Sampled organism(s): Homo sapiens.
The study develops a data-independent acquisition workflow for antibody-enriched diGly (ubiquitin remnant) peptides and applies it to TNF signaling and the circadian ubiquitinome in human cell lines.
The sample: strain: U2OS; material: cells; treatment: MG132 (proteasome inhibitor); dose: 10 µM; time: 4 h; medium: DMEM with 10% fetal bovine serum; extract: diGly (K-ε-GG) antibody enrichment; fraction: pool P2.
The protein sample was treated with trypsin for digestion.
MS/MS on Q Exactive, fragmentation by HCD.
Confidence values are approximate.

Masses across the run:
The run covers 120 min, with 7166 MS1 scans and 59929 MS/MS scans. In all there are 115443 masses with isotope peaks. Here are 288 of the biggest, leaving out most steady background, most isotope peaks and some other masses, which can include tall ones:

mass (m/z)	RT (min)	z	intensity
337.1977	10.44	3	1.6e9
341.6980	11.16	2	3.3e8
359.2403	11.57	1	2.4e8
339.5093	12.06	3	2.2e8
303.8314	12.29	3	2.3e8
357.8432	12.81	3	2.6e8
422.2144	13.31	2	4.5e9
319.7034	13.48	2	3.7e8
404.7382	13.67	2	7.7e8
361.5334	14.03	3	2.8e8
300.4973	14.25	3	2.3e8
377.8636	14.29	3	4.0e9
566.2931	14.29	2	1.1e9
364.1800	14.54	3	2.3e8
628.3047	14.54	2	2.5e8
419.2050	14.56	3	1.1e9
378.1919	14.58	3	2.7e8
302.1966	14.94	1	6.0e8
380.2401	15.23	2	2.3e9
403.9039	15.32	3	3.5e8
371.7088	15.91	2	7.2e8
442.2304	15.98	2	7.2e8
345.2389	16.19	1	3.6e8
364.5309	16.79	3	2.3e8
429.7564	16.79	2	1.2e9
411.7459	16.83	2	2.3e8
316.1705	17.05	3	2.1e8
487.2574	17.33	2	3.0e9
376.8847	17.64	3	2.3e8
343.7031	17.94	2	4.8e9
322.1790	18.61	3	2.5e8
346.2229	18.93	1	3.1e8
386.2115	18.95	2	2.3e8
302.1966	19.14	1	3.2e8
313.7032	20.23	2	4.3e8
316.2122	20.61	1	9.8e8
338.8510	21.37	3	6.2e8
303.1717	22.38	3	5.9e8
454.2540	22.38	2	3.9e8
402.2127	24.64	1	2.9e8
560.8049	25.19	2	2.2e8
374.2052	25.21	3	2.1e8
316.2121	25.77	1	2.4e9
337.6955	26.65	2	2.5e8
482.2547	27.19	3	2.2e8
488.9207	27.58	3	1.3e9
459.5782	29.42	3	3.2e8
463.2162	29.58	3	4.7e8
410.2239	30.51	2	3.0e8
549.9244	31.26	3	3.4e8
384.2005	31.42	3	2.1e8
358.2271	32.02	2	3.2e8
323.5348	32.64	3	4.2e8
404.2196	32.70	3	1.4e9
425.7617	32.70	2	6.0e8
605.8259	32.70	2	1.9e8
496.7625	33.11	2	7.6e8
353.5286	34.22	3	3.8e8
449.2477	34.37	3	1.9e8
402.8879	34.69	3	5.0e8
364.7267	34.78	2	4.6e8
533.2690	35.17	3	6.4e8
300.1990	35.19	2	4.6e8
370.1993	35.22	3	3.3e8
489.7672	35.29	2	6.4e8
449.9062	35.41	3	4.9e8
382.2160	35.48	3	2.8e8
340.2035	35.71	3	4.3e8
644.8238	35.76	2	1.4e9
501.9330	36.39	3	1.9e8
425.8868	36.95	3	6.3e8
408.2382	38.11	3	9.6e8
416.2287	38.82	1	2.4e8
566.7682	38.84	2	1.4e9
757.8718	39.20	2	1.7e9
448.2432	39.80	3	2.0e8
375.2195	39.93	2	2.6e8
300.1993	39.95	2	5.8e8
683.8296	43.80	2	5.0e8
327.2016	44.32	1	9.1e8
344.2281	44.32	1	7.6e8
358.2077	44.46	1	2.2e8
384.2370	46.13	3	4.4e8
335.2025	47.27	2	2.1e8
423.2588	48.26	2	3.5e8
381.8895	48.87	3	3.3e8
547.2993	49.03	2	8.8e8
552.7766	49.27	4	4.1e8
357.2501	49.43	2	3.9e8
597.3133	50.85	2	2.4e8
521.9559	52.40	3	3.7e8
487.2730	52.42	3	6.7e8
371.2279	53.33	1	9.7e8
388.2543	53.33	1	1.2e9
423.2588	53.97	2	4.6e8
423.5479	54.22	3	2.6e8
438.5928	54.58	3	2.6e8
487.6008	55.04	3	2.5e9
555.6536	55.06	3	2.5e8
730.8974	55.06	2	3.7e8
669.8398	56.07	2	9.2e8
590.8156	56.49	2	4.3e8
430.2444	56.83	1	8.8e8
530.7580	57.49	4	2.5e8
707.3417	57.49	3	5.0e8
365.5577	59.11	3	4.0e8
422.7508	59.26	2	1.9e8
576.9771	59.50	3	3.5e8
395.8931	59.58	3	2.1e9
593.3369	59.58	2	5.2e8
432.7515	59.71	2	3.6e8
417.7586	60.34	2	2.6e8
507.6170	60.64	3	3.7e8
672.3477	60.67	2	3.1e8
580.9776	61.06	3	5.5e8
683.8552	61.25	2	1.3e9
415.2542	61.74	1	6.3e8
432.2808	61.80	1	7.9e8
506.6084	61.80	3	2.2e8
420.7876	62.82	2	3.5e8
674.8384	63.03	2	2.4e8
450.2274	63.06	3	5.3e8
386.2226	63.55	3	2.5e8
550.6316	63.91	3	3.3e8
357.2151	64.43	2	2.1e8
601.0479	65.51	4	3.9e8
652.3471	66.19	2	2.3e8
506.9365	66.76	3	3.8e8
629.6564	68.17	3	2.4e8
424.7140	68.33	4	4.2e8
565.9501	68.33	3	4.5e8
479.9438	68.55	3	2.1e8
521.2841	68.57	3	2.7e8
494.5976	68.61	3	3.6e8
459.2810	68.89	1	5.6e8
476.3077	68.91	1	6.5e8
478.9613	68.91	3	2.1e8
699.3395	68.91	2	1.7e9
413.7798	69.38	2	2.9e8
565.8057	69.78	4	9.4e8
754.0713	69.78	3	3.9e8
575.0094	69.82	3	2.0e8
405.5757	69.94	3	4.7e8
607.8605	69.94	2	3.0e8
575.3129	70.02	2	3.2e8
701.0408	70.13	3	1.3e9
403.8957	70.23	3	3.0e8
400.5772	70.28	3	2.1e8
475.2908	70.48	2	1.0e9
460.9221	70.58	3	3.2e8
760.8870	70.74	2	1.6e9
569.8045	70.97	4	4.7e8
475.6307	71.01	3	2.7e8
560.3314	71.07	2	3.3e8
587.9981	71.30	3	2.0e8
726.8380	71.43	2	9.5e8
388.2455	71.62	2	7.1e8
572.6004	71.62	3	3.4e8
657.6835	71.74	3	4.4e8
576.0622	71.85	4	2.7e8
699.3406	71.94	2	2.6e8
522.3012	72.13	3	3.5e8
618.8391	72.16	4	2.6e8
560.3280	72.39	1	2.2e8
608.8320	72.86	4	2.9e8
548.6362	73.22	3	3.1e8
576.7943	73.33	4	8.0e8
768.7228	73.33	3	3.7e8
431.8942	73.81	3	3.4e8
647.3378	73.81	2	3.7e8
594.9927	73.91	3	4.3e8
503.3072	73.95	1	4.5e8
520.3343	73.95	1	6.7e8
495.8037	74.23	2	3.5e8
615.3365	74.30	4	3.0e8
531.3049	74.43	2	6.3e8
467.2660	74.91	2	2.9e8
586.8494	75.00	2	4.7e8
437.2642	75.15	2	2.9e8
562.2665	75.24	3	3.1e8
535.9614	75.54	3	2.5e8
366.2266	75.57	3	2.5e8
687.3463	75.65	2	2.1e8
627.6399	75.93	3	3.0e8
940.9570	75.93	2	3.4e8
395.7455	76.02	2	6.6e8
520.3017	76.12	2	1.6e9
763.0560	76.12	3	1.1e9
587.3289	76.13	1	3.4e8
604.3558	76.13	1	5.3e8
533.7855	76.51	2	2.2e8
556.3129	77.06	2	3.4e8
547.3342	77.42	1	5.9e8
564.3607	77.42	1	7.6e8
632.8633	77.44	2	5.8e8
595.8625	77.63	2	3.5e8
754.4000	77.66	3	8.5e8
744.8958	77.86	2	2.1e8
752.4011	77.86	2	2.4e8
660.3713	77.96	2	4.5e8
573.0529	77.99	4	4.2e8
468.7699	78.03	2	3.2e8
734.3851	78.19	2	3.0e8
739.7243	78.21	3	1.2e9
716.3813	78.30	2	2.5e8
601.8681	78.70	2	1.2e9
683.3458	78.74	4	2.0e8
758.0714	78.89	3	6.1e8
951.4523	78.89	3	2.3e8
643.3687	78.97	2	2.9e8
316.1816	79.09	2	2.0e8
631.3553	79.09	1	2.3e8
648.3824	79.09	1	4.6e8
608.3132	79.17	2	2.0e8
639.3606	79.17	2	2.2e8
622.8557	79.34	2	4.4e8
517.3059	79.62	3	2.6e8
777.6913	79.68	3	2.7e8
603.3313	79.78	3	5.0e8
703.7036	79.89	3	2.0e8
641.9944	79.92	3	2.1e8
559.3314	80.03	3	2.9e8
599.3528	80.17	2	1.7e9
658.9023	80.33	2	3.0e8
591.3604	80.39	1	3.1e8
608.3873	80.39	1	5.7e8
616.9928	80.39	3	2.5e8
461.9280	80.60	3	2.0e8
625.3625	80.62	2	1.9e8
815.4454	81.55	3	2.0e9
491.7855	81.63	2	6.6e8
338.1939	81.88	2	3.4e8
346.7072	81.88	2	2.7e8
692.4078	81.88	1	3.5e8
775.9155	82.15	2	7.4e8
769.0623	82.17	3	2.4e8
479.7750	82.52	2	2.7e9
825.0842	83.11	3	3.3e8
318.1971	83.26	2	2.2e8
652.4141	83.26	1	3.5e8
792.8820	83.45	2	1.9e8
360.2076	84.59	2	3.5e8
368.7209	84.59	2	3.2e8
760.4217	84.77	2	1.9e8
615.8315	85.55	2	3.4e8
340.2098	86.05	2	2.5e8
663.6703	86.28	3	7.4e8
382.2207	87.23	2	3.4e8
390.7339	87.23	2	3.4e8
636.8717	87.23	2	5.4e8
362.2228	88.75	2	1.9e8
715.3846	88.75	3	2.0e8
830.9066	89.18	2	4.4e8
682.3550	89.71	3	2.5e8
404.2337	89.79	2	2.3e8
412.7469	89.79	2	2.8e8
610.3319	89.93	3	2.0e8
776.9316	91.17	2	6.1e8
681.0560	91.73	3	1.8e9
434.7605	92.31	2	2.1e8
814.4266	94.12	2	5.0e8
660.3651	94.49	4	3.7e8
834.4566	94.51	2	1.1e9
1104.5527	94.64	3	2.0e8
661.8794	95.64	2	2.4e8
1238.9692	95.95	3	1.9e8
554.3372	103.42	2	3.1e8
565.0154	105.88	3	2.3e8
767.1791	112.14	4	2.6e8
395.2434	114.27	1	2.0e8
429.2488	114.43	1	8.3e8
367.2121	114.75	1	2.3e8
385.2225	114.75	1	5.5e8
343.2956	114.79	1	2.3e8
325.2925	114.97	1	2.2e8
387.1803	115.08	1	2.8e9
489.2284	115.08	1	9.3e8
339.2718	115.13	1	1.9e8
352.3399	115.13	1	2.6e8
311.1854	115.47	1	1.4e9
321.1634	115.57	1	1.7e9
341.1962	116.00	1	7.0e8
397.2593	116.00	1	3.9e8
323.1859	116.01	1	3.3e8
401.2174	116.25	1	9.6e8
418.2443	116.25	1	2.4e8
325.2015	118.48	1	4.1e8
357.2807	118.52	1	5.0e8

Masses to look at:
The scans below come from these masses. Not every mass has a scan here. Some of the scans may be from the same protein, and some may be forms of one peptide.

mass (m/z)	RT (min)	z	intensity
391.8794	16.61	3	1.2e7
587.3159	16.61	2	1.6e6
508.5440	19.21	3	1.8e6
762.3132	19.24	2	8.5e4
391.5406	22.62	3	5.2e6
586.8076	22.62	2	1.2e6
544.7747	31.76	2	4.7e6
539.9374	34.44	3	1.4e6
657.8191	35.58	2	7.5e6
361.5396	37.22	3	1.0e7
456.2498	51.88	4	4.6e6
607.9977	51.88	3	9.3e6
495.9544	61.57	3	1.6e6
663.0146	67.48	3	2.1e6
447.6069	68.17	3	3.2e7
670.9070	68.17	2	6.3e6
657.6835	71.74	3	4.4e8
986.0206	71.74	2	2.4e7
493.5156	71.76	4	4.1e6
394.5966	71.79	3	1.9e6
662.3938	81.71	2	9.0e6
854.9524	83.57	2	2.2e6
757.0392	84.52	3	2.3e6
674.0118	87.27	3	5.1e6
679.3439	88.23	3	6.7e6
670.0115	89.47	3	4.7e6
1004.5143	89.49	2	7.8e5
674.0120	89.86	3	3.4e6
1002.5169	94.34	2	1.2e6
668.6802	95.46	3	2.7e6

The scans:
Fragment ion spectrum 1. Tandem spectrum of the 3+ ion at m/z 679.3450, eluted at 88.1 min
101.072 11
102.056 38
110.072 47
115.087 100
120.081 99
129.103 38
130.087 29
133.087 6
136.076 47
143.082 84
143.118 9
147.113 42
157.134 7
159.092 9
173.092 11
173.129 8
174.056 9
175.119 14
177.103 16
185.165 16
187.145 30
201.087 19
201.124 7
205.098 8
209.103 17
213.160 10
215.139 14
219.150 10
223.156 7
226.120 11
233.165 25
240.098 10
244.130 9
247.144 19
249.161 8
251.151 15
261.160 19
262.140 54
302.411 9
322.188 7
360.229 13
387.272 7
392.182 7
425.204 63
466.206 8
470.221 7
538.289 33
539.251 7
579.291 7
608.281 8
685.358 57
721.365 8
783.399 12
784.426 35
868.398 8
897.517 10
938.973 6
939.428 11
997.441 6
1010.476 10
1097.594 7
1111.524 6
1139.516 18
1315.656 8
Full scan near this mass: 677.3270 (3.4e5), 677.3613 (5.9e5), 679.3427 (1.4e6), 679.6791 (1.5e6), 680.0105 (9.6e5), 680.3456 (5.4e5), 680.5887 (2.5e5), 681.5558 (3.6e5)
ID: AAEQAHLW[Dioxidation]AELVFLYDK, probability 0.90
What each peak is: 147.113 is y1; 262.140 is y2; 425.204 is y3; 538.289 is y4; 685.358 is y5; 784.426 is y6; 897.517 is y7; 1097.594 is y9; 1315.656 is y10; 783.399 is y12 2+; 143.082 is b2; 608.281 is b6; 721.365 is b7; 939.428 is b8; 470.221 is b8 2+; 1010.476 is b9; 1139.516 is b10; 129.103 is y1-H2O; 130.087 is y1-NH3; 115.087 is a2; 244.130 is a3; 1111.524 is a10; 173.092 is AE-CO internal; 185.165 is LV-CO internal; 201.087 is AE internal; 209.103 is AH internal; 213.160 is LV internal; 219.150 is VF-CO internal; 223.156 is HL-CO internal; 233.165 is FL-CO internal; 247.144 is VF internal; 251.151 is HL internal; 261.160 is FL internal; 322.188 is AHL internal; 360.229 is LVF internal; 392.182 is LYD internal; 466.206 is EQAH internal; 539.251 is FLYD internal; 101.072 is Q immonium; 102.056 is E immonium; 110.072 is H immonium; 120.081 is F immonium; 136.076 is Y immonium; 159.092 is W immonium

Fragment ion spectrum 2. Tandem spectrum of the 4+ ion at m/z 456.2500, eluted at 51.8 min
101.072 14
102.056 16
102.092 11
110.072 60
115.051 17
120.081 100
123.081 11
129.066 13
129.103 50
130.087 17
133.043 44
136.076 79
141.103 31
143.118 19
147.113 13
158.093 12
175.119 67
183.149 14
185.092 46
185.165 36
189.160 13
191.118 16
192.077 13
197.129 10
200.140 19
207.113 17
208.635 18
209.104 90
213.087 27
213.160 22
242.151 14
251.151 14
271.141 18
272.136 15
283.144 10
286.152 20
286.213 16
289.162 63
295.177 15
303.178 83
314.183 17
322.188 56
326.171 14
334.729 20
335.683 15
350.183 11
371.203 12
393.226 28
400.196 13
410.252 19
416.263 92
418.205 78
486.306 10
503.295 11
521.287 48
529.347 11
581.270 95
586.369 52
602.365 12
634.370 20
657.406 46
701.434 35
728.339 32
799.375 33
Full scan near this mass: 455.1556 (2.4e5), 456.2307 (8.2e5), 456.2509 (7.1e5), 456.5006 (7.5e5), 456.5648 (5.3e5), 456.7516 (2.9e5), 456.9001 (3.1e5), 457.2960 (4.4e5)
ID: AHIAQLC[Carbamidomethyl]EK[GG]AGLLQR, probability 0.99
What each peak is: 175.119 is y1; 303.178 is y2; 416.263 is y3; 208.635 is y3 2+; 529.347 is y4; 586.369 is y5; 657.406 is y6; 209.104 is b2; 322.188 is b3; 393.226 is b4; 521.287 is b5; 634.370 is b6; 158.093 is y1-NH3; 286.152 is y2-NH3; 242.151 is AGL internal; 371.203 is K[GG]AG internal; 101.072 is Q immonium; 102.056 is E immonium; 110.072 is H immonium; 133.043 is C(cam) immonium

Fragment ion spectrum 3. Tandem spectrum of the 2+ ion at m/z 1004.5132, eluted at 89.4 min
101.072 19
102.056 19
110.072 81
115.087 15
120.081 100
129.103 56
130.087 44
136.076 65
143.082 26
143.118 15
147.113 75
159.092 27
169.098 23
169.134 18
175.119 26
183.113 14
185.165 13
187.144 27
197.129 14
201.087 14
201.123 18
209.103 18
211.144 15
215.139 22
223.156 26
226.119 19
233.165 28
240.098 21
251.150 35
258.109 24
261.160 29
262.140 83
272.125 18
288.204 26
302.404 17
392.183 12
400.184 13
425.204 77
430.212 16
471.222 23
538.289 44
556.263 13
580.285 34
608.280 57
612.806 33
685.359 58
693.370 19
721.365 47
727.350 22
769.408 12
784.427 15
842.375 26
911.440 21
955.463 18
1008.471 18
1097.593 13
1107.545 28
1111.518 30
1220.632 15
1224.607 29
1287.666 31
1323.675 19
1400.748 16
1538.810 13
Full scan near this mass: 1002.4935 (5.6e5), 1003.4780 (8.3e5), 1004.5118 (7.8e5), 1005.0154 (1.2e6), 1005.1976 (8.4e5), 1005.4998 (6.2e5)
Compared with scan 1, the neutral mass is about 28.00 Da lighter. Recurring here: scan 1's b7, y1, y2, y3, y4, y5, y6 and y9. Shifted by that mass, divided by the ion's charge: scan 1's b8 to 911.440, b10 to 1111.518, y10 to 1287.666, y12 2+ to 769.408.
ID: AAEQAHLW[Trp->Kynurenin]AELVFLYDK, probability 0.90
What each peak is: 147.113 is y1; 262.140 is y2; 425.204 is y3; 538.289 is y4; 685.359 is y5; 784.427 is y6; 1097.593 is y9; 1287.666 is y10; 1400.748 is y11; 769.408 is y12 2+; 143.082 is b2; 272.125 is b3; 400.184 is b4; 471.222 is b5; 608.280 is b6; 721.365 is b7; 911.440 is b8; 1111.518 is b10; 556.263 is b10 2+; 1224.607 is b11; 612.806 is b11 2+; 1323.675 is b12; 129.103 is y1-H2O; 130.087 is y1-NH3; 115.087 is a2; 580.285 is a6; 693.370 is a7; 201.087 is AE internal; 209.103 is AH internal; 223.156 is HL-CO internal; 233.165 is FL-CO internal; 240.098 is EQ-H2O internal; 251.150 is HL internal; 258.109 is EQ internal; 261.160 is FL internal; 392.183 is LYD internal; 101.072 is Q immonium; 102.056 is E immonium; 110.072 is H immonium; 120.081 is F immonium; 136.076 is Y immonium; 159.092 is W immonium

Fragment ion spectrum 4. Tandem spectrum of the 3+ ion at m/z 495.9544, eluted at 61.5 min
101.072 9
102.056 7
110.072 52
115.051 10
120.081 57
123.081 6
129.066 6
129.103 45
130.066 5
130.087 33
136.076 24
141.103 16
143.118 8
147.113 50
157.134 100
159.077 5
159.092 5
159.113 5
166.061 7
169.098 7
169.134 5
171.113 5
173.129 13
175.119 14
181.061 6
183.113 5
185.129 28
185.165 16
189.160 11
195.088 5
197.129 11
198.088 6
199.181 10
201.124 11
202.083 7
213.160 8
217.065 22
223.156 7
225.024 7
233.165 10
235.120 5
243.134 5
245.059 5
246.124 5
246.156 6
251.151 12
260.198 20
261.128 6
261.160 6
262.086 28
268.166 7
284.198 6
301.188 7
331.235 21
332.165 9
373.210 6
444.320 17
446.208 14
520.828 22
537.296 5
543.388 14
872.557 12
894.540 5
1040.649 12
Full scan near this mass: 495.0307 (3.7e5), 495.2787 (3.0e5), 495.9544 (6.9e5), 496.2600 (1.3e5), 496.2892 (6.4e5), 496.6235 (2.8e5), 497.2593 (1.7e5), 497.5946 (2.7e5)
ID: AIM[Oxidation]NPASK[GG]VIALK, probability 0.99
What each peak is: 147.113 is y1; 260.198 is y2; 331.235 is y3; 444.320 is y4; 543.388 is y5; 872.557 is y7; 1040.649 is y9; 520.828 is y9 2+; 185.129 is b2; 332.165 is b3; 446.208 is b4; 129.103 is y1-H2O; 130.087 is y1-NH3; 268.166 is b3-CH4SO; 157.134 is a2; 284.198 is VIA internal

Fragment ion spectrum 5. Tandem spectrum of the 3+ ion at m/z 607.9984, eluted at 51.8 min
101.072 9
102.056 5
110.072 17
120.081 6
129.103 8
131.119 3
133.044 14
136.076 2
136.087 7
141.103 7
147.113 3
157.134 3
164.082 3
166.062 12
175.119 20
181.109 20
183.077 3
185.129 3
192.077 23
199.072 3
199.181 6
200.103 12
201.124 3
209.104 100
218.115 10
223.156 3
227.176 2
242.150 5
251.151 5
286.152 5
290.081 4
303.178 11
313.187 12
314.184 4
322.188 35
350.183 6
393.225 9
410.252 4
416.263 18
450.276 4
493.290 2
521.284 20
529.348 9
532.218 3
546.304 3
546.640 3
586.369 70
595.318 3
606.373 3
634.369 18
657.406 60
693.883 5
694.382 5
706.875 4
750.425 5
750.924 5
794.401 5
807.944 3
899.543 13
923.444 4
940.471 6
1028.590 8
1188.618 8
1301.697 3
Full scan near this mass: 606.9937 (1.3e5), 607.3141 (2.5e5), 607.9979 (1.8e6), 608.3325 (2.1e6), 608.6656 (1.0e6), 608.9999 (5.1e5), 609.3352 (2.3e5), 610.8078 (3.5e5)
Same neutral mass as scan 2, at another charge and at about the same time. The peaks in common include scan 2's b5, b6, y1, y2, y3, y4, y5 and y6.
ID: AHIAQLC[Carbamidomethyl]EK[GG]AGLLQR, probability 0.99
What each peak is: 175.119 is y1; 303.178 is y2; 416.263 is y3; 529.348 is y4; 586.369 is y5; 657.406 is y6; 899.543 is y7; 450.276 is y7 2+; 1028.590 is y8; 1188.618 is y9; 1301.697 is y10; 209.104 is b2; 322.188 is b3; 393.225 is b4; 521.284 is b5; 634.369 is b6; 794.401 is b7; 923.444 is b8; 286.152 is y2-NH3; 706.875 is y11-NH3 2+; 181.109 is a2; 493.290 is a5; 606.373 is a6; 157.134 is IA-CO internal; 185.129 is IA internal; 199.181 is LL-CO internal; 200.103 is AQ internal; 223.156 is HI-CO internal; 227.176 is LL internal; 242.150 is QL internal; 251.151 is HI internal; 290.081 is C[Carbamidomethyl]E internal; 313.187 is IAQ internal; 314.184 is K[GG]A internal; 532.218 is C[Carbamidomethyl]EK[GG] internal; 101.072 is Q immonium; 102.056 is E immonium; 110.072 is H immonium; 133.044 is C(cam) immonium

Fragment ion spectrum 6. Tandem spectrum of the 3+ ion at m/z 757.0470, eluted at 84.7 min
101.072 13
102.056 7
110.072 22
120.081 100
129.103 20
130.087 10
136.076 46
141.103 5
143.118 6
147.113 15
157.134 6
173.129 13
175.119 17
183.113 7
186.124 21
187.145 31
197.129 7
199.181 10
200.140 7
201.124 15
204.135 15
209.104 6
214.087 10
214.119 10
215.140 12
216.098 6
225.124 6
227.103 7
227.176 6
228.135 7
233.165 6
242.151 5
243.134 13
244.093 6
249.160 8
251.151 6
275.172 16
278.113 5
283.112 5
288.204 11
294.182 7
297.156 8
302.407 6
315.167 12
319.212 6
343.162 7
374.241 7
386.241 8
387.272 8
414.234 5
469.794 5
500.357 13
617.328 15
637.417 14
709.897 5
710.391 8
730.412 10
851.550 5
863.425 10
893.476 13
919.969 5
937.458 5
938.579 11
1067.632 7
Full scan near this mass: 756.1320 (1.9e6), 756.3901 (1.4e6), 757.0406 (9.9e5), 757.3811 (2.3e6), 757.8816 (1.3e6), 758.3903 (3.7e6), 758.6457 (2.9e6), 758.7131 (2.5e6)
ID: TK[GG]SM[Oxidation]FFFLAQTEQGDIFK via the M+1 peak, probability 0.20; alternatively KMVAASIKDGEAVWFGC[Carbamidomethyl]DVGK via the M+1 peak, probability 0.05
More than one sequence is compatible with the scan.
What each peak is, assuming the first: 147.113 is y1; 294.182 is y2; 204.135 is y3 2+; 937.458 is y8; 129.103 is y1-H2O; 130.087 is y1-NH3; 414.234 is LAQT internal; 101.072 is Q immonium; 102.056 is E immonium; 120.081 is F immonium

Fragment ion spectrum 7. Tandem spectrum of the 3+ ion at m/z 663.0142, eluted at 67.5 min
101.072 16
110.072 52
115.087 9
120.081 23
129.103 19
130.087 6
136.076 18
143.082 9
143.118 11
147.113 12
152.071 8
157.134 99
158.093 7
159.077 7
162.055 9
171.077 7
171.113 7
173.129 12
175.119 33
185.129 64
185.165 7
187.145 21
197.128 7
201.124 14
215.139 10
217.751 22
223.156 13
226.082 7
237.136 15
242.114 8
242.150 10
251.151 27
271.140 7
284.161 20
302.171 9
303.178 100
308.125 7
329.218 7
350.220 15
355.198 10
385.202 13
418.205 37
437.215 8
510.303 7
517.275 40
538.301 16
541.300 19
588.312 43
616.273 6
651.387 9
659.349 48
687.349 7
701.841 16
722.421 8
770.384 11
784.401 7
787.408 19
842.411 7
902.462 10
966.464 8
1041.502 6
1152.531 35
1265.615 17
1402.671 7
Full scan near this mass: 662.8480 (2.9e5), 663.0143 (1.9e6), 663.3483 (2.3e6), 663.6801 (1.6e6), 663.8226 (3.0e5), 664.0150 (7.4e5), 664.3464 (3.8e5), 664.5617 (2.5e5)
ID: none found

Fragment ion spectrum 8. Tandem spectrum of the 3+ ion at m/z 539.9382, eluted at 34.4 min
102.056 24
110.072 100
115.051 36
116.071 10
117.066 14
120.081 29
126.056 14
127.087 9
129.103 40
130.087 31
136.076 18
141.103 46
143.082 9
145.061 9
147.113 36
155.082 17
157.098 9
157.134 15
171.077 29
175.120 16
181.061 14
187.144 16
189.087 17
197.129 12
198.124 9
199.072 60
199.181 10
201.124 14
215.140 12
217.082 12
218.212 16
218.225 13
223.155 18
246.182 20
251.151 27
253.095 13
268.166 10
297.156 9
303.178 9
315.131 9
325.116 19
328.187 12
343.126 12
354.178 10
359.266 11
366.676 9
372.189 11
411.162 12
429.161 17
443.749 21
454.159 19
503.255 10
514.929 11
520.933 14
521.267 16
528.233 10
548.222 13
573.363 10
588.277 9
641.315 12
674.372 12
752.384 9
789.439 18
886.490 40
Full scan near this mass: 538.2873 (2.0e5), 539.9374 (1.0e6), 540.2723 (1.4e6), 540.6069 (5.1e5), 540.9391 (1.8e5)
ID: ESGSEK[GG]PSEDVLVK, probability 0.99
What each peak is: 147.113 is y1; 246.182 is y2; 359.266 is y3; 573.363 is y5; 789.439 is y7; 886.490 is y8; 443.749 is y8 2+; 217.082 is b2; 129.103 is y1-H2O; 130.087 is y1-NH3; 199.072 is b2-H2O; 343.126 is b4-H2O; 102.056 is a1; 189.087 is a2; 328.187 is DVL internal; 429.161 is PSED internal; 528.233 is PSEDV internal; 641.315 is PSEDVL internal

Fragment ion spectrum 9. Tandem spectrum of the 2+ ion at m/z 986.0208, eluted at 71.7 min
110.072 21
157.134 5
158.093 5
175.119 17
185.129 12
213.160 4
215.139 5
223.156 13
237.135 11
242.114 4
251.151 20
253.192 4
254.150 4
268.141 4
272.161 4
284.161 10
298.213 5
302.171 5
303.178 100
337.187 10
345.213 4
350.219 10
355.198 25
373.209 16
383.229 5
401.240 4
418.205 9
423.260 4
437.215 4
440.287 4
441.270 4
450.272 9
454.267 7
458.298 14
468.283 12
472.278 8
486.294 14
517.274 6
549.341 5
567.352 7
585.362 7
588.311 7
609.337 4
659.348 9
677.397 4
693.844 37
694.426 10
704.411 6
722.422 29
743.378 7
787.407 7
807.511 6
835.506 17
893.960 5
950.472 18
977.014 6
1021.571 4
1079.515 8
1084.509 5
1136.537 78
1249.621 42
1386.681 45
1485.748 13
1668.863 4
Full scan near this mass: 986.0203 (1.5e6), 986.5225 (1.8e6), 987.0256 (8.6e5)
ID: LASTLVHLGEYQAAVDGAR, probability 0.99
What each peak is: 175.119 is y1; 303.178 is y3; 418.205 is y4; 517.274 is y5; 588.311 is y6; 659.348 is y7; 787.407 is y8; 950.472 is y9; 1079.515 is y10; 1136.537 is y11; 1249.621 is y12; 1386.681 is y13; 693.844 is y13 2+; 1485.748 is y14; 743.378 is y14 2+; 893.960 is y17 2+; 185.129 is b2; 272.161 is b3; 373.209 is b4; 486.294 is b5; 585.362 is b6; 722.422 is b7; 835.506 is b8; 1021.571 is b10; 1668.863 is b16; 158.093 is y1-NH3; 254.150 is b3-H2O; 355.198 is b4-H2O; 468.283 is b5-H2O; 567.352 is b6-H2O; 704.411 is b7-H2O; 157.134 is a2; 345.213 is a4; 458.298 is a5; 694.426 is a7; 807.511 is a8; 977.014 is precursor-H2O 2+; 213.160 is LV internal; 215.139 is TL internal; 223.156 is HL-CO internal; 237.135 is VH internal; 251.151 is HL internal; 284.161 is STL-H2O internal; 302.171 is STL internal; 350.219 is LVH internal; 401.240 is STLV internal; 437.215 is HLGE internal; 110.072 is H immonium

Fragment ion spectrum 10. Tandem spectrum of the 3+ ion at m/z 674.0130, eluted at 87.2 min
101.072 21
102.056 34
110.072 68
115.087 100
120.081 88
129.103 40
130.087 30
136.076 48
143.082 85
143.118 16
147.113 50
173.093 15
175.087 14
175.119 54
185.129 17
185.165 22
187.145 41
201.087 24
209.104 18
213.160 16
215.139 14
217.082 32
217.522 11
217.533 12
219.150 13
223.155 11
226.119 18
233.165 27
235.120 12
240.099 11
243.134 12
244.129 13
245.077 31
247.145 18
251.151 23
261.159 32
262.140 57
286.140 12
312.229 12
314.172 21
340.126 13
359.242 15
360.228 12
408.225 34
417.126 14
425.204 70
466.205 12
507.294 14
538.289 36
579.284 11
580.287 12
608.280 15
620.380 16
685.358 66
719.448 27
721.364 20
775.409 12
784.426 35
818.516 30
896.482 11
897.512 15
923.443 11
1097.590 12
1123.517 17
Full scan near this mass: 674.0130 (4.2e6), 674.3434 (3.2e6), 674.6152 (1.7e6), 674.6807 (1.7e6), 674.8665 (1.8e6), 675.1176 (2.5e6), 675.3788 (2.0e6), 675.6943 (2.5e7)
Against scan 3, this peptide measures about 12.01 Da heavier. Shared peaks include that scan's b7, y1, y2, y3, y4, y5, y6 and y9. Shifted by that mass, divided by the ion's charge: scan 3's b8 to 923.443, b10 to 1123.517, y12 2+ to 775.409.
ID: AAEQAHLW[Oxidation]AELVFLYDK, probability 0.90
What each peak is: 147.113 is y1; 262.140 is y2; 425.204 is y3; 538.289 is y4; 685.358 is y5; 784.426 is y6; 897.512 is y7; 1097.590 is y9; 775.409 is y12 2+; 143.082 is b2; 608.280 is b6; 721.364 is b7; 923.443 is b8; 1123.517 is b10; 129.103 is y1-H2O; 130.087 is y1-NH3; 115.087 is a2; 244.129 is a3; 580.287 is a6; 173.093 is AE-CO internal; 185.165 is LV-CO internal; 201.087 is AE internal; 209.104 is AH internal; 213.160 is LV internal; 215.139 is EL-CO internal; 219.150 is VF-CO internal; 223.155 is HL-CO internal; 233.165 is FL-CO internal; 243.134 is EL internal; 247.145 is VF internal; 251.151 is HL internal; 261.159 is FL internal; 314.172 is AEL internal; 360.228 is LVF internal; 466.205 is EQAH internal; 101.072 is Q immonium; 102.056 is E immonium; 110.072 is H immonium; 120.081 is F immonium; 136.076 is Y immonium

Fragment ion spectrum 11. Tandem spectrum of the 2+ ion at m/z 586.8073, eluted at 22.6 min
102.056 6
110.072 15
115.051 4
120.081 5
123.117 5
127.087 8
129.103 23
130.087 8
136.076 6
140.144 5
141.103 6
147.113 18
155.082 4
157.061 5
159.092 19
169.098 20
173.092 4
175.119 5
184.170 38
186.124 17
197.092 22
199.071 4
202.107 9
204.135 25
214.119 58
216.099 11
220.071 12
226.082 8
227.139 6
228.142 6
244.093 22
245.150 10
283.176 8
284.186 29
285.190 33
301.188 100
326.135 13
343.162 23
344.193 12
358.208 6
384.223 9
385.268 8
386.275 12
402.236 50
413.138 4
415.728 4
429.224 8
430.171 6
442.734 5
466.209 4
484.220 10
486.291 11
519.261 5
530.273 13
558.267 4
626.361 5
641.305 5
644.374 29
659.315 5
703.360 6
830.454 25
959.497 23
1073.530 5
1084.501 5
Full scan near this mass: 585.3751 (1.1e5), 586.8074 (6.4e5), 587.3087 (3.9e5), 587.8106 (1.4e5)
ID: VNEWK[GG]TPGK, probability 0.99
What each peak is: 147.113 is y1; 204.135 is y2; 301.188 is y3; 402.236 is y4; 644.374 is y5; 830.454 is y6; 415.728 is y6 2+; 959.497 is y7; 1073.530 is y8; 214.119 is b2; 343.162 is b3; 129.103 is y1-H2O; 130.087 is y1-NH3; 283.176 is y3-H2O; 384.223 is y4-H2O; 626.361 is y5-H2O; 197.092 is b2-NH3; 326.135 is b3-NH3; 186.124 is a2; 127.087 is PG-CO internal; 155.082 is PG internal; 216.099 is NE-CO internal; 226.082 is NE-H2O internal; 244.093 is NE internal; 344.193 is K[GG]T internal; 429.224 is WK[GG] internal; 430.171 is NEW internal; 530.273 is WK[GG]T internal; 558.267 is EWK[GG] internal; 659.315 is EWK[GG]T internal; 102.056 is E immonium; 159.092 is W immonium

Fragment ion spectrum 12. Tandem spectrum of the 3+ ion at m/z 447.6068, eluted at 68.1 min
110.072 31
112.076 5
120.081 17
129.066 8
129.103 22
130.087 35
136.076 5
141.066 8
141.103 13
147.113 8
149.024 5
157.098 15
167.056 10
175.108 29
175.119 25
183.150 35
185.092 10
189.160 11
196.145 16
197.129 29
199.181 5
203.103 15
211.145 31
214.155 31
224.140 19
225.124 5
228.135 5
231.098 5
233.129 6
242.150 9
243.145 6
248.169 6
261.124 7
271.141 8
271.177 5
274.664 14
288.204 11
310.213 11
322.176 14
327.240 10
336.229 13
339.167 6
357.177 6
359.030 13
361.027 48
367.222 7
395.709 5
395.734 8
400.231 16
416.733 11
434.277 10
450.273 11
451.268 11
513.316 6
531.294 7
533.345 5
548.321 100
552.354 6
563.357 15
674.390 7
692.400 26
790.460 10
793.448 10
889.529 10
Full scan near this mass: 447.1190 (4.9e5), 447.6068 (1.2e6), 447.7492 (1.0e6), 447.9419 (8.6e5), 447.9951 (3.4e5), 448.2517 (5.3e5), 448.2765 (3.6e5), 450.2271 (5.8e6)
ID: QLPLVK[GG]PYLR, probability 0.99
What each peak is: 175.119 is y1; 288.204 is y2; 451.268 is y3; 548.321 is y4; 274.664 is y4 2+; 790.460 is y5; 395.734 is y5 2+; 889.529 is y6; 242.150 is b2; 271.177 is y2-NH3; 531.294 is y4-NH3; 224.140 is b2-H2O; 225.124 is b2-NH3; 322.176 is b3-NH3; 434.277 is b4-H2O; 533.345 is b5-H2O; 214.155 is a2; 310.213 is PLV internal; 552.354 is PLVK[GG] internal; 136.076 is Y immonium

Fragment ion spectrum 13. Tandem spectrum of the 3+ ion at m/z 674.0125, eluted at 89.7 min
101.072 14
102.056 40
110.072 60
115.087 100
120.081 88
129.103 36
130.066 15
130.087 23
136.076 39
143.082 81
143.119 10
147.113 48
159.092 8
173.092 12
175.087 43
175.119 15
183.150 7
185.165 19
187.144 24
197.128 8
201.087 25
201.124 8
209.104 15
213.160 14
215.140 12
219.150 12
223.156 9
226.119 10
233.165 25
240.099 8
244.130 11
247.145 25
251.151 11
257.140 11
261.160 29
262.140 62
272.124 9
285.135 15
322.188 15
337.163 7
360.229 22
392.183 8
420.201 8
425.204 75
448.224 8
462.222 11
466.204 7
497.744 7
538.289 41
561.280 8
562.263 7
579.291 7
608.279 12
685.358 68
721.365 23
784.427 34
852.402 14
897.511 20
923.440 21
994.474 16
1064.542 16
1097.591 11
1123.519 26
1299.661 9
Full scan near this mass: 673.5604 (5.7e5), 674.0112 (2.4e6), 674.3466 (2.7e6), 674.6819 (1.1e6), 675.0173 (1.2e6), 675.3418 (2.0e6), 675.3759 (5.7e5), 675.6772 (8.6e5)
Same precursor as scan 10, but 2 min later. Shared peaks include that scan's y1, y2, y3, y4, y5, y6, y7 and y9.
ID: AAEQAHLW[Oxidation]AELVFLYDK, probability 0.90
What each peak is: 147.113 is y1; 262.140 is y2; 425.204 is y3; 538.289 is y4; 685.358 is y5; 784.427 is y6; 897.511 is y7; 1097.591 is y9; 1299.661 is y10; 143.082 is b2; 272.124 is b3; 608.279 is b6; 721.365 is b7; 923.440 is b8; 462.222 is b8 2+; 994.474 is b9; 497.744 is b9 2+; 1123.519 is b10; 562.263 is b10 2+; 129.103 is y1-H2O; 130.087 is y1-NH3; 115.087 is a2; 244.130 is a3; 173.092 is AE-CO internal; 185.165 is LV-CO internal; 201.087 is AE internal; 209.104 is AH internal; 213.160 is LV internal; 219.150 is VF-CO internal; 223.156 is HL-CO internal; 233.165 is FL-CO internal; 247.145 is VF internal; 251.151 is HL internal; 261.160 is FL internal; 322.188 is AHL internal; 337.163 is QAH internal; 360.229 is LVF internal; 392.183 is LYD internal; 466.204 is EQAH internal; 101.072 is Q immonium; 102.056 is E immonium; 110.072 is H immonium; 120.081 is F immonium; 136.076 is Y immonium; 159.092 is W immonium

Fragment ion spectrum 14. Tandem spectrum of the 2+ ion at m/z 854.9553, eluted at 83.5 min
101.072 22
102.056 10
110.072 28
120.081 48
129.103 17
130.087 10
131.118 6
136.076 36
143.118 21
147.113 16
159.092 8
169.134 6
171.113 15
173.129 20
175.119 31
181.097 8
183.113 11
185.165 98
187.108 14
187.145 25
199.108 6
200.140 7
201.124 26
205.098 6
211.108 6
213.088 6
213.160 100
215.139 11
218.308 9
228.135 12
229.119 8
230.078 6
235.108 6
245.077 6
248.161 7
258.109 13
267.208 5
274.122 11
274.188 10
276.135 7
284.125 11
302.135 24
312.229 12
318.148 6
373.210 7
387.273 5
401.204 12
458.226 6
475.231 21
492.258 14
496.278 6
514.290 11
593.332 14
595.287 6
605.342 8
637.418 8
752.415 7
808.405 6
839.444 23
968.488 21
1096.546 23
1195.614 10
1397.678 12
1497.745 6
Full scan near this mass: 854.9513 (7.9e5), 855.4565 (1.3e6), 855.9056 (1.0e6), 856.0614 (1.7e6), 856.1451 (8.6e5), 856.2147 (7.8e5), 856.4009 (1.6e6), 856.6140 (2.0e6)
ID: VIVSDVQESFIW[Dioxidation]VR, probability 0.90
What each peak is: 175.119 is y1; 274.188 is y2; 492.258 is y3; 605.342 is y4; 752.415 is y5; 839.444 is y6; 968.488 is y7; 1096.546 is y8; 1195.614 is y9; 1397.678 is y11; 213.160 is b2; 312.229 is b3; 514.290 is b5; 475.231 is y3-NH3; 496.278 is b5-H2O; 185.165 is a2; 187.108 is VS internal; 200.140 is VQ-CO internal; 228.135 is VQ internal; 235.108 is SF internal; 258.109 is QE internal; 284.125 is VSD-H2O internal; 302.135 is VSD internal; 318.148 is W[Dioxidation]V internal; 401.204 is VSDV internal; 101.072 is Q immonium; 102.056 is E immonium; 120.081 is F immonium; 159.092 is W immonium

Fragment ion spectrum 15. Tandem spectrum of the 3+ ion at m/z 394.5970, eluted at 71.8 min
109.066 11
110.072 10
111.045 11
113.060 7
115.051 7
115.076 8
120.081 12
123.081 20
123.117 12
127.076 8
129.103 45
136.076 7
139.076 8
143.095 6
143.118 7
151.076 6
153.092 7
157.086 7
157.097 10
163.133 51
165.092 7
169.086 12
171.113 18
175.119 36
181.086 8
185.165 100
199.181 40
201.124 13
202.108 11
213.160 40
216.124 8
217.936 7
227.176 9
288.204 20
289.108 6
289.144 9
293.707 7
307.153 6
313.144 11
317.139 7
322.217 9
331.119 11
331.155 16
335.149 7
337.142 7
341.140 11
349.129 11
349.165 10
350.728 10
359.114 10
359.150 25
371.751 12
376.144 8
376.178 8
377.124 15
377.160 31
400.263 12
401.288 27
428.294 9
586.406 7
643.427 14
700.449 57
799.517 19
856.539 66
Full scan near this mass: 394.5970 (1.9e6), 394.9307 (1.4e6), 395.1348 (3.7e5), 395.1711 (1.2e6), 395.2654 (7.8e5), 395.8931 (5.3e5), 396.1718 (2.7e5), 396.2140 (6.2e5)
ID: VLIGVGK[GG]LLR, probability 0.99
What each peak is: 175.119 is y1; 288.204 is y2; 401.288 is y3; 643.427 is y4; 322.217 is y4 2+; 700.449 is y5; 350.728 is y5 2+; 799.517 is y6; 400.263 is y6 2+; 856.539 is y7; 213.160 is b2; 185.165 is a2

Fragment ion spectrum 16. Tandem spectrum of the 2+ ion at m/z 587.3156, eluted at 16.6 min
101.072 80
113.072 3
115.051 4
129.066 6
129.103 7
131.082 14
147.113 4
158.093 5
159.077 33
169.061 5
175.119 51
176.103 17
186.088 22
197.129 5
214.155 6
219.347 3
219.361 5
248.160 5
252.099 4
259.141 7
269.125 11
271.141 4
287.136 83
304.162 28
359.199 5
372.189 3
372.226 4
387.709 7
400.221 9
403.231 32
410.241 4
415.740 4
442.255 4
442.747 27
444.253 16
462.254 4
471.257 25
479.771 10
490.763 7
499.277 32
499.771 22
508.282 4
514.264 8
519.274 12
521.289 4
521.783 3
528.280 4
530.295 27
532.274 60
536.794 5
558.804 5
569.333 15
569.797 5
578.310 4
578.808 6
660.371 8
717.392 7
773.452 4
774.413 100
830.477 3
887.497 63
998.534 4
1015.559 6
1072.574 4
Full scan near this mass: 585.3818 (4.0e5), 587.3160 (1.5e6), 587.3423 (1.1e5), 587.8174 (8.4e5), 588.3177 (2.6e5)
ID: TGQIK[GG]EVER, probability 0.99
What each peak is: 175.119 is y1; 304.162 is y2; 403.231 is y3; 532.274 is y4; 774.413 is y5; 387.709 is y5 2+; 887.497 is y6; 444.253 is y6 2+; 1015.559 is y7; 508.282 is y7 2+; 1072.574 is y8; 536.794 is y8 2+; 159.077 is b2; 287.136 is b3; 400.221 is b4; 158.093 is y1-NH3; 514.264 is y4-H2O; 998.534 is y7-NH3; 499.277 is y7-H2O 2+; 499.771 is y7-NH3 2+; 528.280 is y8-NH3 2+; 269.125 is b3-H2O; 131.082 is a2; 259.141 is a3; 372.226 is a4; 578.310 is precursor-H2O 2+; 578.808 is precursor-NH3 2+; 186.088 is GQ internal; 372.189 is K[GG]E internal; 471.257 is K[GG]EV internal; 101.072 is Q immonium

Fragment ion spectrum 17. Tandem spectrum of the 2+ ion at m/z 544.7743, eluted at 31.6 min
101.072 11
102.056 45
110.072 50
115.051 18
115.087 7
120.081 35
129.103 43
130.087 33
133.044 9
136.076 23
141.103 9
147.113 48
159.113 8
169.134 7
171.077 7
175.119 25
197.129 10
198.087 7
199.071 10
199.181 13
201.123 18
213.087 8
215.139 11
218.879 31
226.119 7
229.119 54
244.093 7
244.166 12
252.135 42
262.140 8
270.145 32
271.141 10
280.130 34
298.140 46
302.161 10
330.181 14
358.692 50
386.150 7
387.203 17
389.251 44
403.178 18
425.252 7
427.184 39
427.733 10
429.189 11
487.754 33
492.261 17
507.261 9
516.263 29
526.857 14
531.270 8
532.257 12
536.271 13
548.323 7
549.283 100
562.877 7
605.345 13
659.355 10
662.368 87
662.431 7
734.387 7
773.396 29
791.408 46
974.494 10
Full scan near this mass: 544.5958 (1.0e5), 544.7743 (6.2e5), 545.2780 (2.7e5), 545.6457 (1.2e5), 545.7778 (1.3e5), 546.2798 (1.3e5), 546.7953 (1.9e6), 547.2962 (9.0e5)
ID: [Gln->pyro-Glu]-QSVELC[Carbamidomethyl]K[GG]K, probability 0.99
What each peak is: 147.113 is y1; 389.251 is y2; 549.283 is y3; 662.368 is y4; 791.408 is y5; 199.071 is b2; 298.140 is b3; 427.184 is b4; 129.103 is y1-H2O; 130.087 is y1-NH3; 531.270 is y3-H2O; 532.257 is y3-NH3; 773.396 is y5-H2O; 387.203 is y5-H2O 2+; 280.130 is b3-H2O; 171.077 is a2; 270.145 is a3; 201.123 is VE-CO internal; 229.119 is VE internal; 403.178 is C[Carbamidomethyl]K[GG] internal; 516.263 is LC[Carbamidomethyl]K[GG] internal; 101.072 is Q immonium; 102.056 is E immonium; 133.044 is C(cam) immonium

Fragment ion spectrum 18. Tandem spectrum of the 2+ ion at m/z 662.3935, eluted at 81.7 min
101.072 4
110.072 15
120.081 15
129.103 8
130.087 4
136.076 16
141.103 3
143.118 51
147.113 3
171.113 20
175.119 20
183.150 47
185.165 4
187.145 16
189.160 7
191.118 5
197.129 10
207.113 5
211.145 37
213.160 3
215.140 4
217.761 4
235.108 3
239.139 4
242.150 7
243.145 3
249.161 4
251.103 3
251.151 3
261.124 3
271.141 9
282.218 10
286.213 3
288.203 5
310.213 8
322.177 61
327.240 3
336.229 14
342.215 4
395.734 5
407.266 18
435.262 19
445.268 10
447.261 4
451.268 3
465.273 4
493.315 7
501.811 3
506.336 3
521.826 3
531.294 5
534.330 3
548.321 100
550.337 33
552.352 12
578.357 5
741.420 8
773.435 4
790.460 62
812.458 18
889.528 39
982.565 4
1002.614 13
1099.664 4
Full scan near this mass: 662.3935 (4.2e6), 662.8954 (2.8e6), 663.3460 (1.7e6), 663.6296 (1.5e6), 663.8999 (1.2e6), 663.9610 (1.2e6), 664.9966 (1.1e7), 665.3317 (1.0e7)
Against scan 12, this peptide measures about 17.03 Da lighter. Shared peaks include that scan's y1, y2, y3, y4, y5, y5 2+ and y6.
ID: [Gln->pyro-Glu]-QLPLVK[GG]PYLR, probability 0.99
What each peak is: 175.119 is y1; 288.203 is y2; 451.268 is y3; 548.321 is y4; 790.460 is y5; 395.734 is y5 2+; 889.528 is y6; 445.268 is y6 2+; 1002.614 is y7; 501.811 is y7 2+; 1099.664 is y8; 550.337 is y8 2+; 322.177 is b3; 435.262 is b4; 534.330 is b5; 531.294 is y4-NH3; 773.435 is y5-NH3; 207.113 is b2-H2O; 197.129 is a2; 407.266 is a4; 506.336 is a5; 183.150 is LP-CO internal; 185.165 is LV-CO internal; 211.145 is LP internal; 213.160 is LV internal; 261.124 is PY internal; 310.213 is PLV internal; 342.215 is VK[GG] internal; 552.352 is PLVK[GG] internal; 101.072 is Q immonium; 136.076 is Y immonium

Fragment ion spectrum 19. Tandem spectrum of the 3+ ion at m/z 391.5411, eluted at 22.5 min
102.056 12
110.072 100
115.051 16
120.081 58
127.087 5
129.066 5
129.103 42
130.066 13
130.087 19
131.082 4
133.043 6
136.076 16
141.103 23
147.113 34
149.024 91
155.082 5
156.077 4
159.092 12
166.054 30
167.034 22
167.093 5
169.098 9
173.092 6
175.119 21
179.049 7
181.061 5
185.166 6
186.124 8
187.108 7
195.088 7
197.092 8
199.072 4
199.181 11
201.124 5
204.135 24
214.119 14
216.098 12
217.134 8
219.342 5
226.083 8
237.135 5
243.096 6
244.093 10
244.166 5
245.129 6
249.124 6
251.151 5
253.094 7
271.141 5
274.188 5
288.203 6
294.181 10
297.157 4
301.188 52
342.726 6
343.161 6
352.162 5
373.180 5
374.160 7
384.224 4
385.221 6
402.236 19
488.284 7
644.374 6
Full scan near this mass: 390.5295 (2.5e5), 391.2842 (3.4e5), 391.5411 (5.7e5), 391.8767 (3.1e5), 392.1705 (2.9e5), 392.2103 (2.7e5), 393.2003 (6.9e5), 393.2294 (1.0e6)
Same neutral mass as scan 11, at another charge and at about the same time. Shared peaks include that scan's b2, b3, y1, y2, y3, y4 and y5.
ID: VNEWK[GG]TPGK, probability 0.99
What each peak is: 147.113 is y1; 204.135 is y2; 301.188 is y3; 402.236 is y4; 644.374 is y5; 214.119 is b2; 343.161 is b3; 129.103 is y1-H2O; 130.087 is y1-NH3; 187.108 is y2-NH3; 384.224 is y4-H2O; 197.092 is b2-NH3; 186.124 is a2; 102.056 is E immonium; 159.092 is W immonium

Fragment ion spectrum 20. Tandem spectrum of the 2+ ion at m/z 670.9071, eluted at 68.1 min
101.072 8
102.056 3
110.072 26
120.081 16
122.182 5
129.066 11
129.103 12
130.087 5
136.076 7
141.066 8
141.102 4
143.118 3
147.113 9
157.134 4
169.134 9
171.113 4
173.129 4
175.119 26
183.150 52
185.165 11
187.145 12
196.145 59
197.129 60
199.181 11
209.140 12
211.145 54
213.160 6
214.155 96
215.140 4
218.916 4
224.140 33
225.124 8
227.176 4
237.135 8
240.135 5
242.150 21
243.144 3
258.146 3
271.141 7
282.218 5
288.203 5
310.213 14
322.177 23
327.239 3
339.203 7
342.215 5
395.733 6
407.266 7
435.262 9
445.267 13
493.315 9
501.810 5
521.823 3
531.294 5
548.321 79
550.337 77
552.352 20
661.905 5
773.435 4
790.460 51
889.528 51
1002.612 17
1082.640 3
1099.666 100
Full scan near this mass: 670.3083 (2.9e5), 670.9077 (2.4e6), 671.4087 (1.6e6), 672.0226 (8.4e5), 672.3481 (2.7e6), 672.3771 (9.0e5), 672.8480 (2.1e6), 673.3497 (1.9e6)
Same neutral mass as scan 12, at another charge and at about the same time. Recurring here: that scan's b2, y1, y2, y4, y5, y5 2+ and y6.
ID: QLPLVK[GG]PYLR, probability 0.99
What each peak is: 175.119 is y1; 288.203 is y2; 548.321 is y4; 790.460 is y5; 395.733 is y5 2+; 889.528 is y6; 445.267 is y6 2+; 1002.612 is y7; 501.810 is y7 2+; 1099.666 is y8; 550.337 is y8 2+; 242.150 is b2; 339.203 is b3; 531.294 is y4-NH3; 773.435 is y5-NH3; 1082.640 is y8-NH3; 224.140 is b2-H2O; 225.124 is b2-NH3; 322.177 is b3-NH3; 435.262 is b4-NH3; 101.072 is a1; 214.155 is a2; 661.905 is precursor-H2O 2+; 183.150 is LP-CO internal; 185.165 is LV-CO internal; 211.145 is LP internal; 213.160 is LV internal; 310.213 is PLV internal; 342.215 is VK[GG] internal; 552.352 is PLVK[GG] internal; 136.076 is Y immonium

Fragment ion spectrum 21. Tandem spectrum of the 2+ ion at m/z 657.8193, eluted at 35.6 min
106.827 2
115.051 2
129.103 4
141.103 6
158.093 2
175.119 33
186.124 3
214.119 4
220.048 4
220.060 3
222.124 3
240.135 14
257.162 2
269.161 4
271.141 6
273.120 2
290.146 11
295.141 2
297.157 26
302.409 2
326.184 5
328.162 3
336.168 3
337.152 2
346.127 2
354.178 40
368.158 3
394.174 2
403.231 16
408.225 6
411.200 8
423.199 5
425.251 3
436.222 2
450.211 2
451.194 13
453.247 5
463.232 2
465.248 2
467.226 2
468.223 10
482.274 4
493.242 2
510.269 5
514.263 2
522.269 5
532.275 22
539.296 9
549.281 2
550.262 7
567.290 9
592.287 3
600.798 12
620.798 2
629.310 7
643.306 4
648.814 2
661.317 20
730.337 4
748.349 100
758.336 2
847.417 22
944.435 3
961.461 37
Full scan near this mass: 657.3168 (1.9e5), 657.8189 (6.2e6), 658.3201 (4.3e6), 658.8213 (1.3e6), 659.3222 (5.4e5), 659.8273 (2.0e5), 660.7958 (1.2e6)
ID: [Gln->pyro-Glu]-QK[GG]NVSEELDR, probability 0.99
What each peak is: 175.119 is y1; 290.146 is y2; 403.231 is y3; 532.275 is y4; 661.317 is y5; 748.349 is y6; 847.417 is y7; 961.461 is y8; 354.178 is b2; 468.223 is b3; 567.290 is b4; 158.093 is y1-NH3; 273.120 is y2-NH3; 514.263 is y4-H2O; 643.306 is y5-H2O; 730.337 is y6-H2O; 944.435 is y8-NH3; 336.168 is b2-H2O; 337.152 is b2-NH3; 450.211 is b3-H2O; 451.194 is b3-NH3; 549.281 is b4-H2O; 550.262 is b4-NH3; 326.184 is a2; 539.296 is a4; 648.814 is precursor-H2O 2+; 186.124 is NV-CO internal; 214.119 is NV internal; 346.127 is SEE internal

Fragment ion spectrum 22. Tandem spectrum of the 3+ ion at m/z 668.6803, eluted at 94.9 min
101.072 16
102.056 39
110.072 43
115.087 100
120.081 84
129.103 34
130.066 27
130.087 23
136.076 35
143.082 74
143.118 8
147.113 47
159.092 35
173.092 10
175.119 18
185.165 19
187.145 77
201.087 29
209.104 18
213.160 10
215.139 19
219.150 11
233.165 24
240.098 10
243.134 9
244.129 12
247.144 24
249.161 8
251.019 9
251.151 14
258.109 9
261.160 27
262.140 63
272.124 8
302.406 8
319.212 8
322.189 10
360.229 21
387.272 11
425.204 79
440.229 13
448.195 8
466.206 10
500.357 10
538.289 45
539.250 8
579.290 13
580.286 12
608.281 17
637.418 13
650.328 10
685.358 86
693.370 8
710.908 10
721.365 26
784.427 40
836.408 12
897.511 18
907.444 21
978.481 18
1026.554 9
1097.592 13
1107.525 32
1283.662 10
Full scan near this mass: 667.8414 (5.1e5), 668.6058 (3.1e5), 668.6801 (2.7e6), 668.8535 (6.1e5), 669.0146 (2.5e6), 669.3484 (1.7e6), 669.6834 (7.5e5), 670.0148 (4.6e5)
Against scan 3, this peptide measures about 3.99 Da lighter. Shared peaks include scan 3's b7, y1, y2, y3, y4, y5, y6 and y9. Shifted by that mass: scan 3's b8 to 907.444, b10 to 1107.525, y10 to 1283.662.
ID: AAEQAHLWAELVFLYDK, probability 0.99
What each peak is: 147.113 is y1; 262.140 is y2; 425.204 is y3; 538.289 is y4; 685.358 is y5; 784.427 is y6; 897.511 is y7; 1026.554 is y8; 1097.592 is y9; 1283.662 is y10; 143.082 is b2; 272.124 is b3; 608.281 is b6; 721.365 is b7; 907.444 is b8; 978.481 is b9; 1107.525 is b10; 129.103 is y1-H2O; 130.087 is y1-NH3; 115.087 is a2; 244.129 is a3; 580.286 is a6; 693.370 is a7; 173.092 is AE-CO internal; 185.165 is LV-CO internal; 201.087 is AE internal; 209.104 is AH internal; 213.160 is LV internal; 215.139 is EL-CO internal; 219.150 is VF-CO internal; 233.165 is FL-CO internal; 240.098 is EQ-H2O internal; 243.134 is EL internal; 247.144 is VF internal; 251.151 is HL internal; 258.109 is EQ internal; 261.160 is FL internal; 322.189 is AHL internal; 360.229 is LVF internal; 466.206 is EQAH internal; 539.250 is FLYD internal; 101.072 is Q immonium; 102.056 is E immonium; 110.072 is H immonium; 120.081 is F immonium; 136.076 is Y immonium; 159.092 is W immonium

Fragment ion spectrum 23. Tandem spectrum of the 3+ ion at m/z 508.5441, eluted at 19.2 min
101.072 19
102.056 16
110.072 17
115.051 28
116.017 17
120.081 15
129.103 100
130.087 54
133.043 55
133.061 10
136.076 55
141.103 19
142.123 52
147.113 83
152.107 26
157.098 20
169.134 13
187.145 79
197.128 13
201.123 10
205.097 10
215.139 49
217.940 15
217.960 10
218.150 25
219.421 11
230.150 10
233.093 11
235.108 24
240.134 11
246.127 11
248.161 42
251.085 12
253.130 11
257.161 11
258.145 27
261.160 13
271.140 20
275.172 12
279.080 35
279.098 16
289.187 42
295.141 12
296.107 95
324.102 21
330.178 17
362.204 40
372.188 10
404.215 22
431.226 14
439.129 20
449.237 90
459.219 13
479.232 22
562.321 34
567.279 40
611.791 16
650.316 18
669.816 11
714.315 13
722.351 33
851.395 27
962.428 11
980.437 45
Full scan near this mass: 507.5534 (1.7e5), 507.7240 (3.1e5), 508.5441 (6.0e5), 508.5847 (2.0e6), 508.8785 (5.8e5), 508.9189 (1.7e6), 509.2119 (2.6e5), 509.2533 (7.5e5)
ID: C[Carbamidomethyl]YDEK[GG]M[Oxidation]YDAAK, probability 0.99
What each peak is: 147.113 is y1; 218.150 is y2; 289.187 is y3; 404.215 is y4; 567.279 is y5; 714.315 is y6; 324.102 is b2; 439.129 is b3; 129.103 is y1-H2O; 130.087 is y1-NH3; 201.123 is y2-NH3; 650.316 is y6-CH4SO; 133.043 is a1; 296.107 is a2; 102.056 is E immonium; 136.076 is Y immonium

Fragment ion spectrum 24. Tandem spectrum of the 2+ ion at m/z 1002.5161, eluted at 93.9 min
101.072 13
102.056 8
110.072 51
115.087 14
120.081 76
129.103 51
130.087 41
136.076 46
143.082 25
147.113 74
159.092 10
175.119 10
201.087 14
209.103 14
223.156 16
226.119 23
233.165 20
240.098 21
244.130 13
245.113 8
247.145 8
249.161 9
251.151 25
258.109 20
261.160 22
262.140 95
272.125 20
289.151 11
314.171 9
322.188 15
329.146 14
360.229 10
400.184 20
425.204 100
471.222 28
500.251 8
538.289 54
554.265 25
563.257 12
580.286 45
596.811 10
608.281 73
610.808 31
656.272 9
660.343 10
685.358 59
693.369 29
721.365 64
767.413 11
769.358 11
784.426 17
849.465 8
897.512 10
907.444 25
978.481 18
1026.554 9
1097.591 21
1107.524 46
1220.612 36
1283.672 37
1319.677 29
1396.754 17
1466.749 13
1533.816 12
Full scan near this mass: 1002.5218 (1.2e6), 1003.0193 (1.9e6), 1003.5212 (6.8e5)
Same neutral mass as scan 22, at another charge. Recurring here: scan 22's y3, y4, y5, y6, y7, y8, y9 and y10.
ID: AAEQAHLWAELVFLYDK, probability 0.99
What each peak is: 147.113 is y1; 262.140 is y2; 425.204 is y3; 538.289 is y4; 685.358 is y5; 784.426 is y6; 897.512 is y7; 1026.554 is y8; 1097.591 is y9; 1283.672 is y10; 1396.754 is y11; 1533.816 is y12; 767.413 is y12 2+; 143.082 is b2; 272.125 is b3; 400.184 is b4; 471.222 is b5; 608.281 is b6; 721.365 is b7; 907.444 is b8; 978.481 is b9; 1107.524 is b10; 554.265 is b10 2+; 1220.612 is b11; 610.808 is b11 2+; 1319.677 is b12; 660.343 is b12 2+; 1466.749 is b13; 129.103 is y1-H2O; 130.087 is y1-NH3; 245.113 is y2-NH3; 115.087 is a2; 244.130 is a3; 580.286 is a6; 693.369 is a7; 201.087 is AE internal; 209.103 is AH internal; 223.156 is HL-CO internal; 233.165 is FL-CO internal; 240.098 is EQ-H2O internal; 247.145 is VF internal; 251.151 is HL internal; 258.109 is EQ internal; 261.160 is FL internal; 314.171 is AEL internal; 322.188 is AHL internal; 329.146 is AEQ internal; 360.229 is LVF internal; 500.251 is LWAE internal; 101.072 is Q immonium; 102.056 is E immonium; 110.072 is H immonium; 120.081 is F immonium; 136.076 is Y immonium; 159.092 is W immonium

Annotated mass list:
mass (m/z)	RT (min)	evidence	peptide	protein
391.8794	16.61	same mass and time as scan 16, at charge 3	TGQIK[GG]EVER	CLTC (or a close relative)
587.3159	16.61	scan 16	TGQIK[GG]EVER	CLTC (or a close relative)
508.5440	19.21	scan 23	C[Carbamidomethyl]YDEK[GG]M[Oxidation]YDAAK	CLTC
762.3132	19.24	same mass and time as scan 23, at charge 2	C[Carbamidomethyl]YDEK[GG]M[Oxidation]YDAAK	CLTC
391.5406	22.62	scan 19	VNEWK[GG]TPGK	SF3B3
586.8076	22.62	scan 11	VNEWK[GG]TPGK	SF3B3
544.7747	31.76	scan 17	[Gln->pyro-Glu]-QSVELC[Carbamidomethyl]K[GG]K	CLTC (or a close relative)
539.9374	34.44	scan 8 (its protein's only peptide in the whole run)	ESGSEK[GG]PSEDVLVK	AKAP17A (rests on one peptide)
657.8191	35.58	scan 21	[Gln->pyro-Glu]-QK[GG]NVSEELDR	SF3B3
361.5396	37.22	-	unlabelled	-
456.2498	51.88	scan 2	AHIAQLC[Carbamidomethyl]EK[GG]AGLLQR	CLTC
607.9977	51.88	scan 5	AHIAQLC[Carbamidomethyl]EK[GG]AGLLQR	CLTC
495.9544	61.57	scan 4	AIM[Oxidation]NPASK[GG]VIALK	CLTC (or a close relative)
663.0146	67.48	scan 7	unlabelled	-
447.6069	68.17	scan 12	QLPLVK[GG]PYLR	CLTC (or a close relative)
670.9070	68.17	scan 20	QLPLVK[GG]PYLR	CLTC (or a close relative)
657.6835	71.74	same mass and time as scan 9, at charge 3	LASTLVHLGEYQAAVDGAR	CLTC
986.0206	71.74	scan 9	LASTLVHLGEYQAAVDGAR	CLTC
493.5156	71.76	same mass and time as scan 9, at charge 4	LASTLVHLGEYQAAVDGAR	CLTC
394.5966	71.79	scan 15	VLIGVGK[GG]LLR	SF3B3
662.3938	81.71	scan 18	[Gln->pyro-Glu]-QLPLVK[GG]PYLR	CLTC (or a close relative)
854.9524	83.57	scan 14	VIVSDVQESFIW[Dioxidation]VR	SF3B3
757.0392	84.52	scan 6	TK[GG]SM[Oxidation]FFFLAQTEQGDIFK via the M+1 peak (only a guess)	SF3B3, if the peptide is right
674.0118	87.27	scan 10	AAEQAHLW[Oxidation]AELVFLYDK	CLTC (or a close relative)
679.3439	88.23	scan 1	AAEQAHLW[Dioxidation]AELVFLYDK	CLTC (or a close relative)
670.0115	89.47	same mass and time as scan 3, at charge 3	AAEQAHLW[Trp->Kynurenin]AELVFLYDK	CLTC (or a close relative)
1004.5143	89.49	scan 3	AAEQAHLW[Trp->Kynurenin]AELVFLYDK	CLTC (or a close relative)
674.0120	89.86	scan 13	AAEQAHLW[Oxidation]AELVFLYDK	CLTC (or a close relative)
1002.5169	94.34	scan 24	AAEQAHLWAELVFLYDK	CLTC (or a close relative)
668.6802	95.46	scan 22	AAEQAHLWAELVFLYDK	CLTC (or a close relative)

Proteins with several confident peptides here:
- Scans 1, 2, 3, 4, 5, 9, 10, 12, 13, 16, 17, 18, 20, 22, 23 and 24: 8 peptides of Clathrin heavy chain 1 (CLTC, Q00610). These scans cover residues 71-83, 611-625, 738-746, 1205-1215, 1227-1245, 1351-1367, 1444-1453 and 1523-1530 of its 1675 residues. 5 of the peptides could also come from a close relative.
- Scans 11, 14, 15, 19 and 21: 4 peptides of Splicing factor 3B subunit 3 (SF3B3, Q15393). These scans cover residues 533-541, 959-968, 1000-1013 and 1190-1199 of its 1217 residues. Scan 6 may belong here too.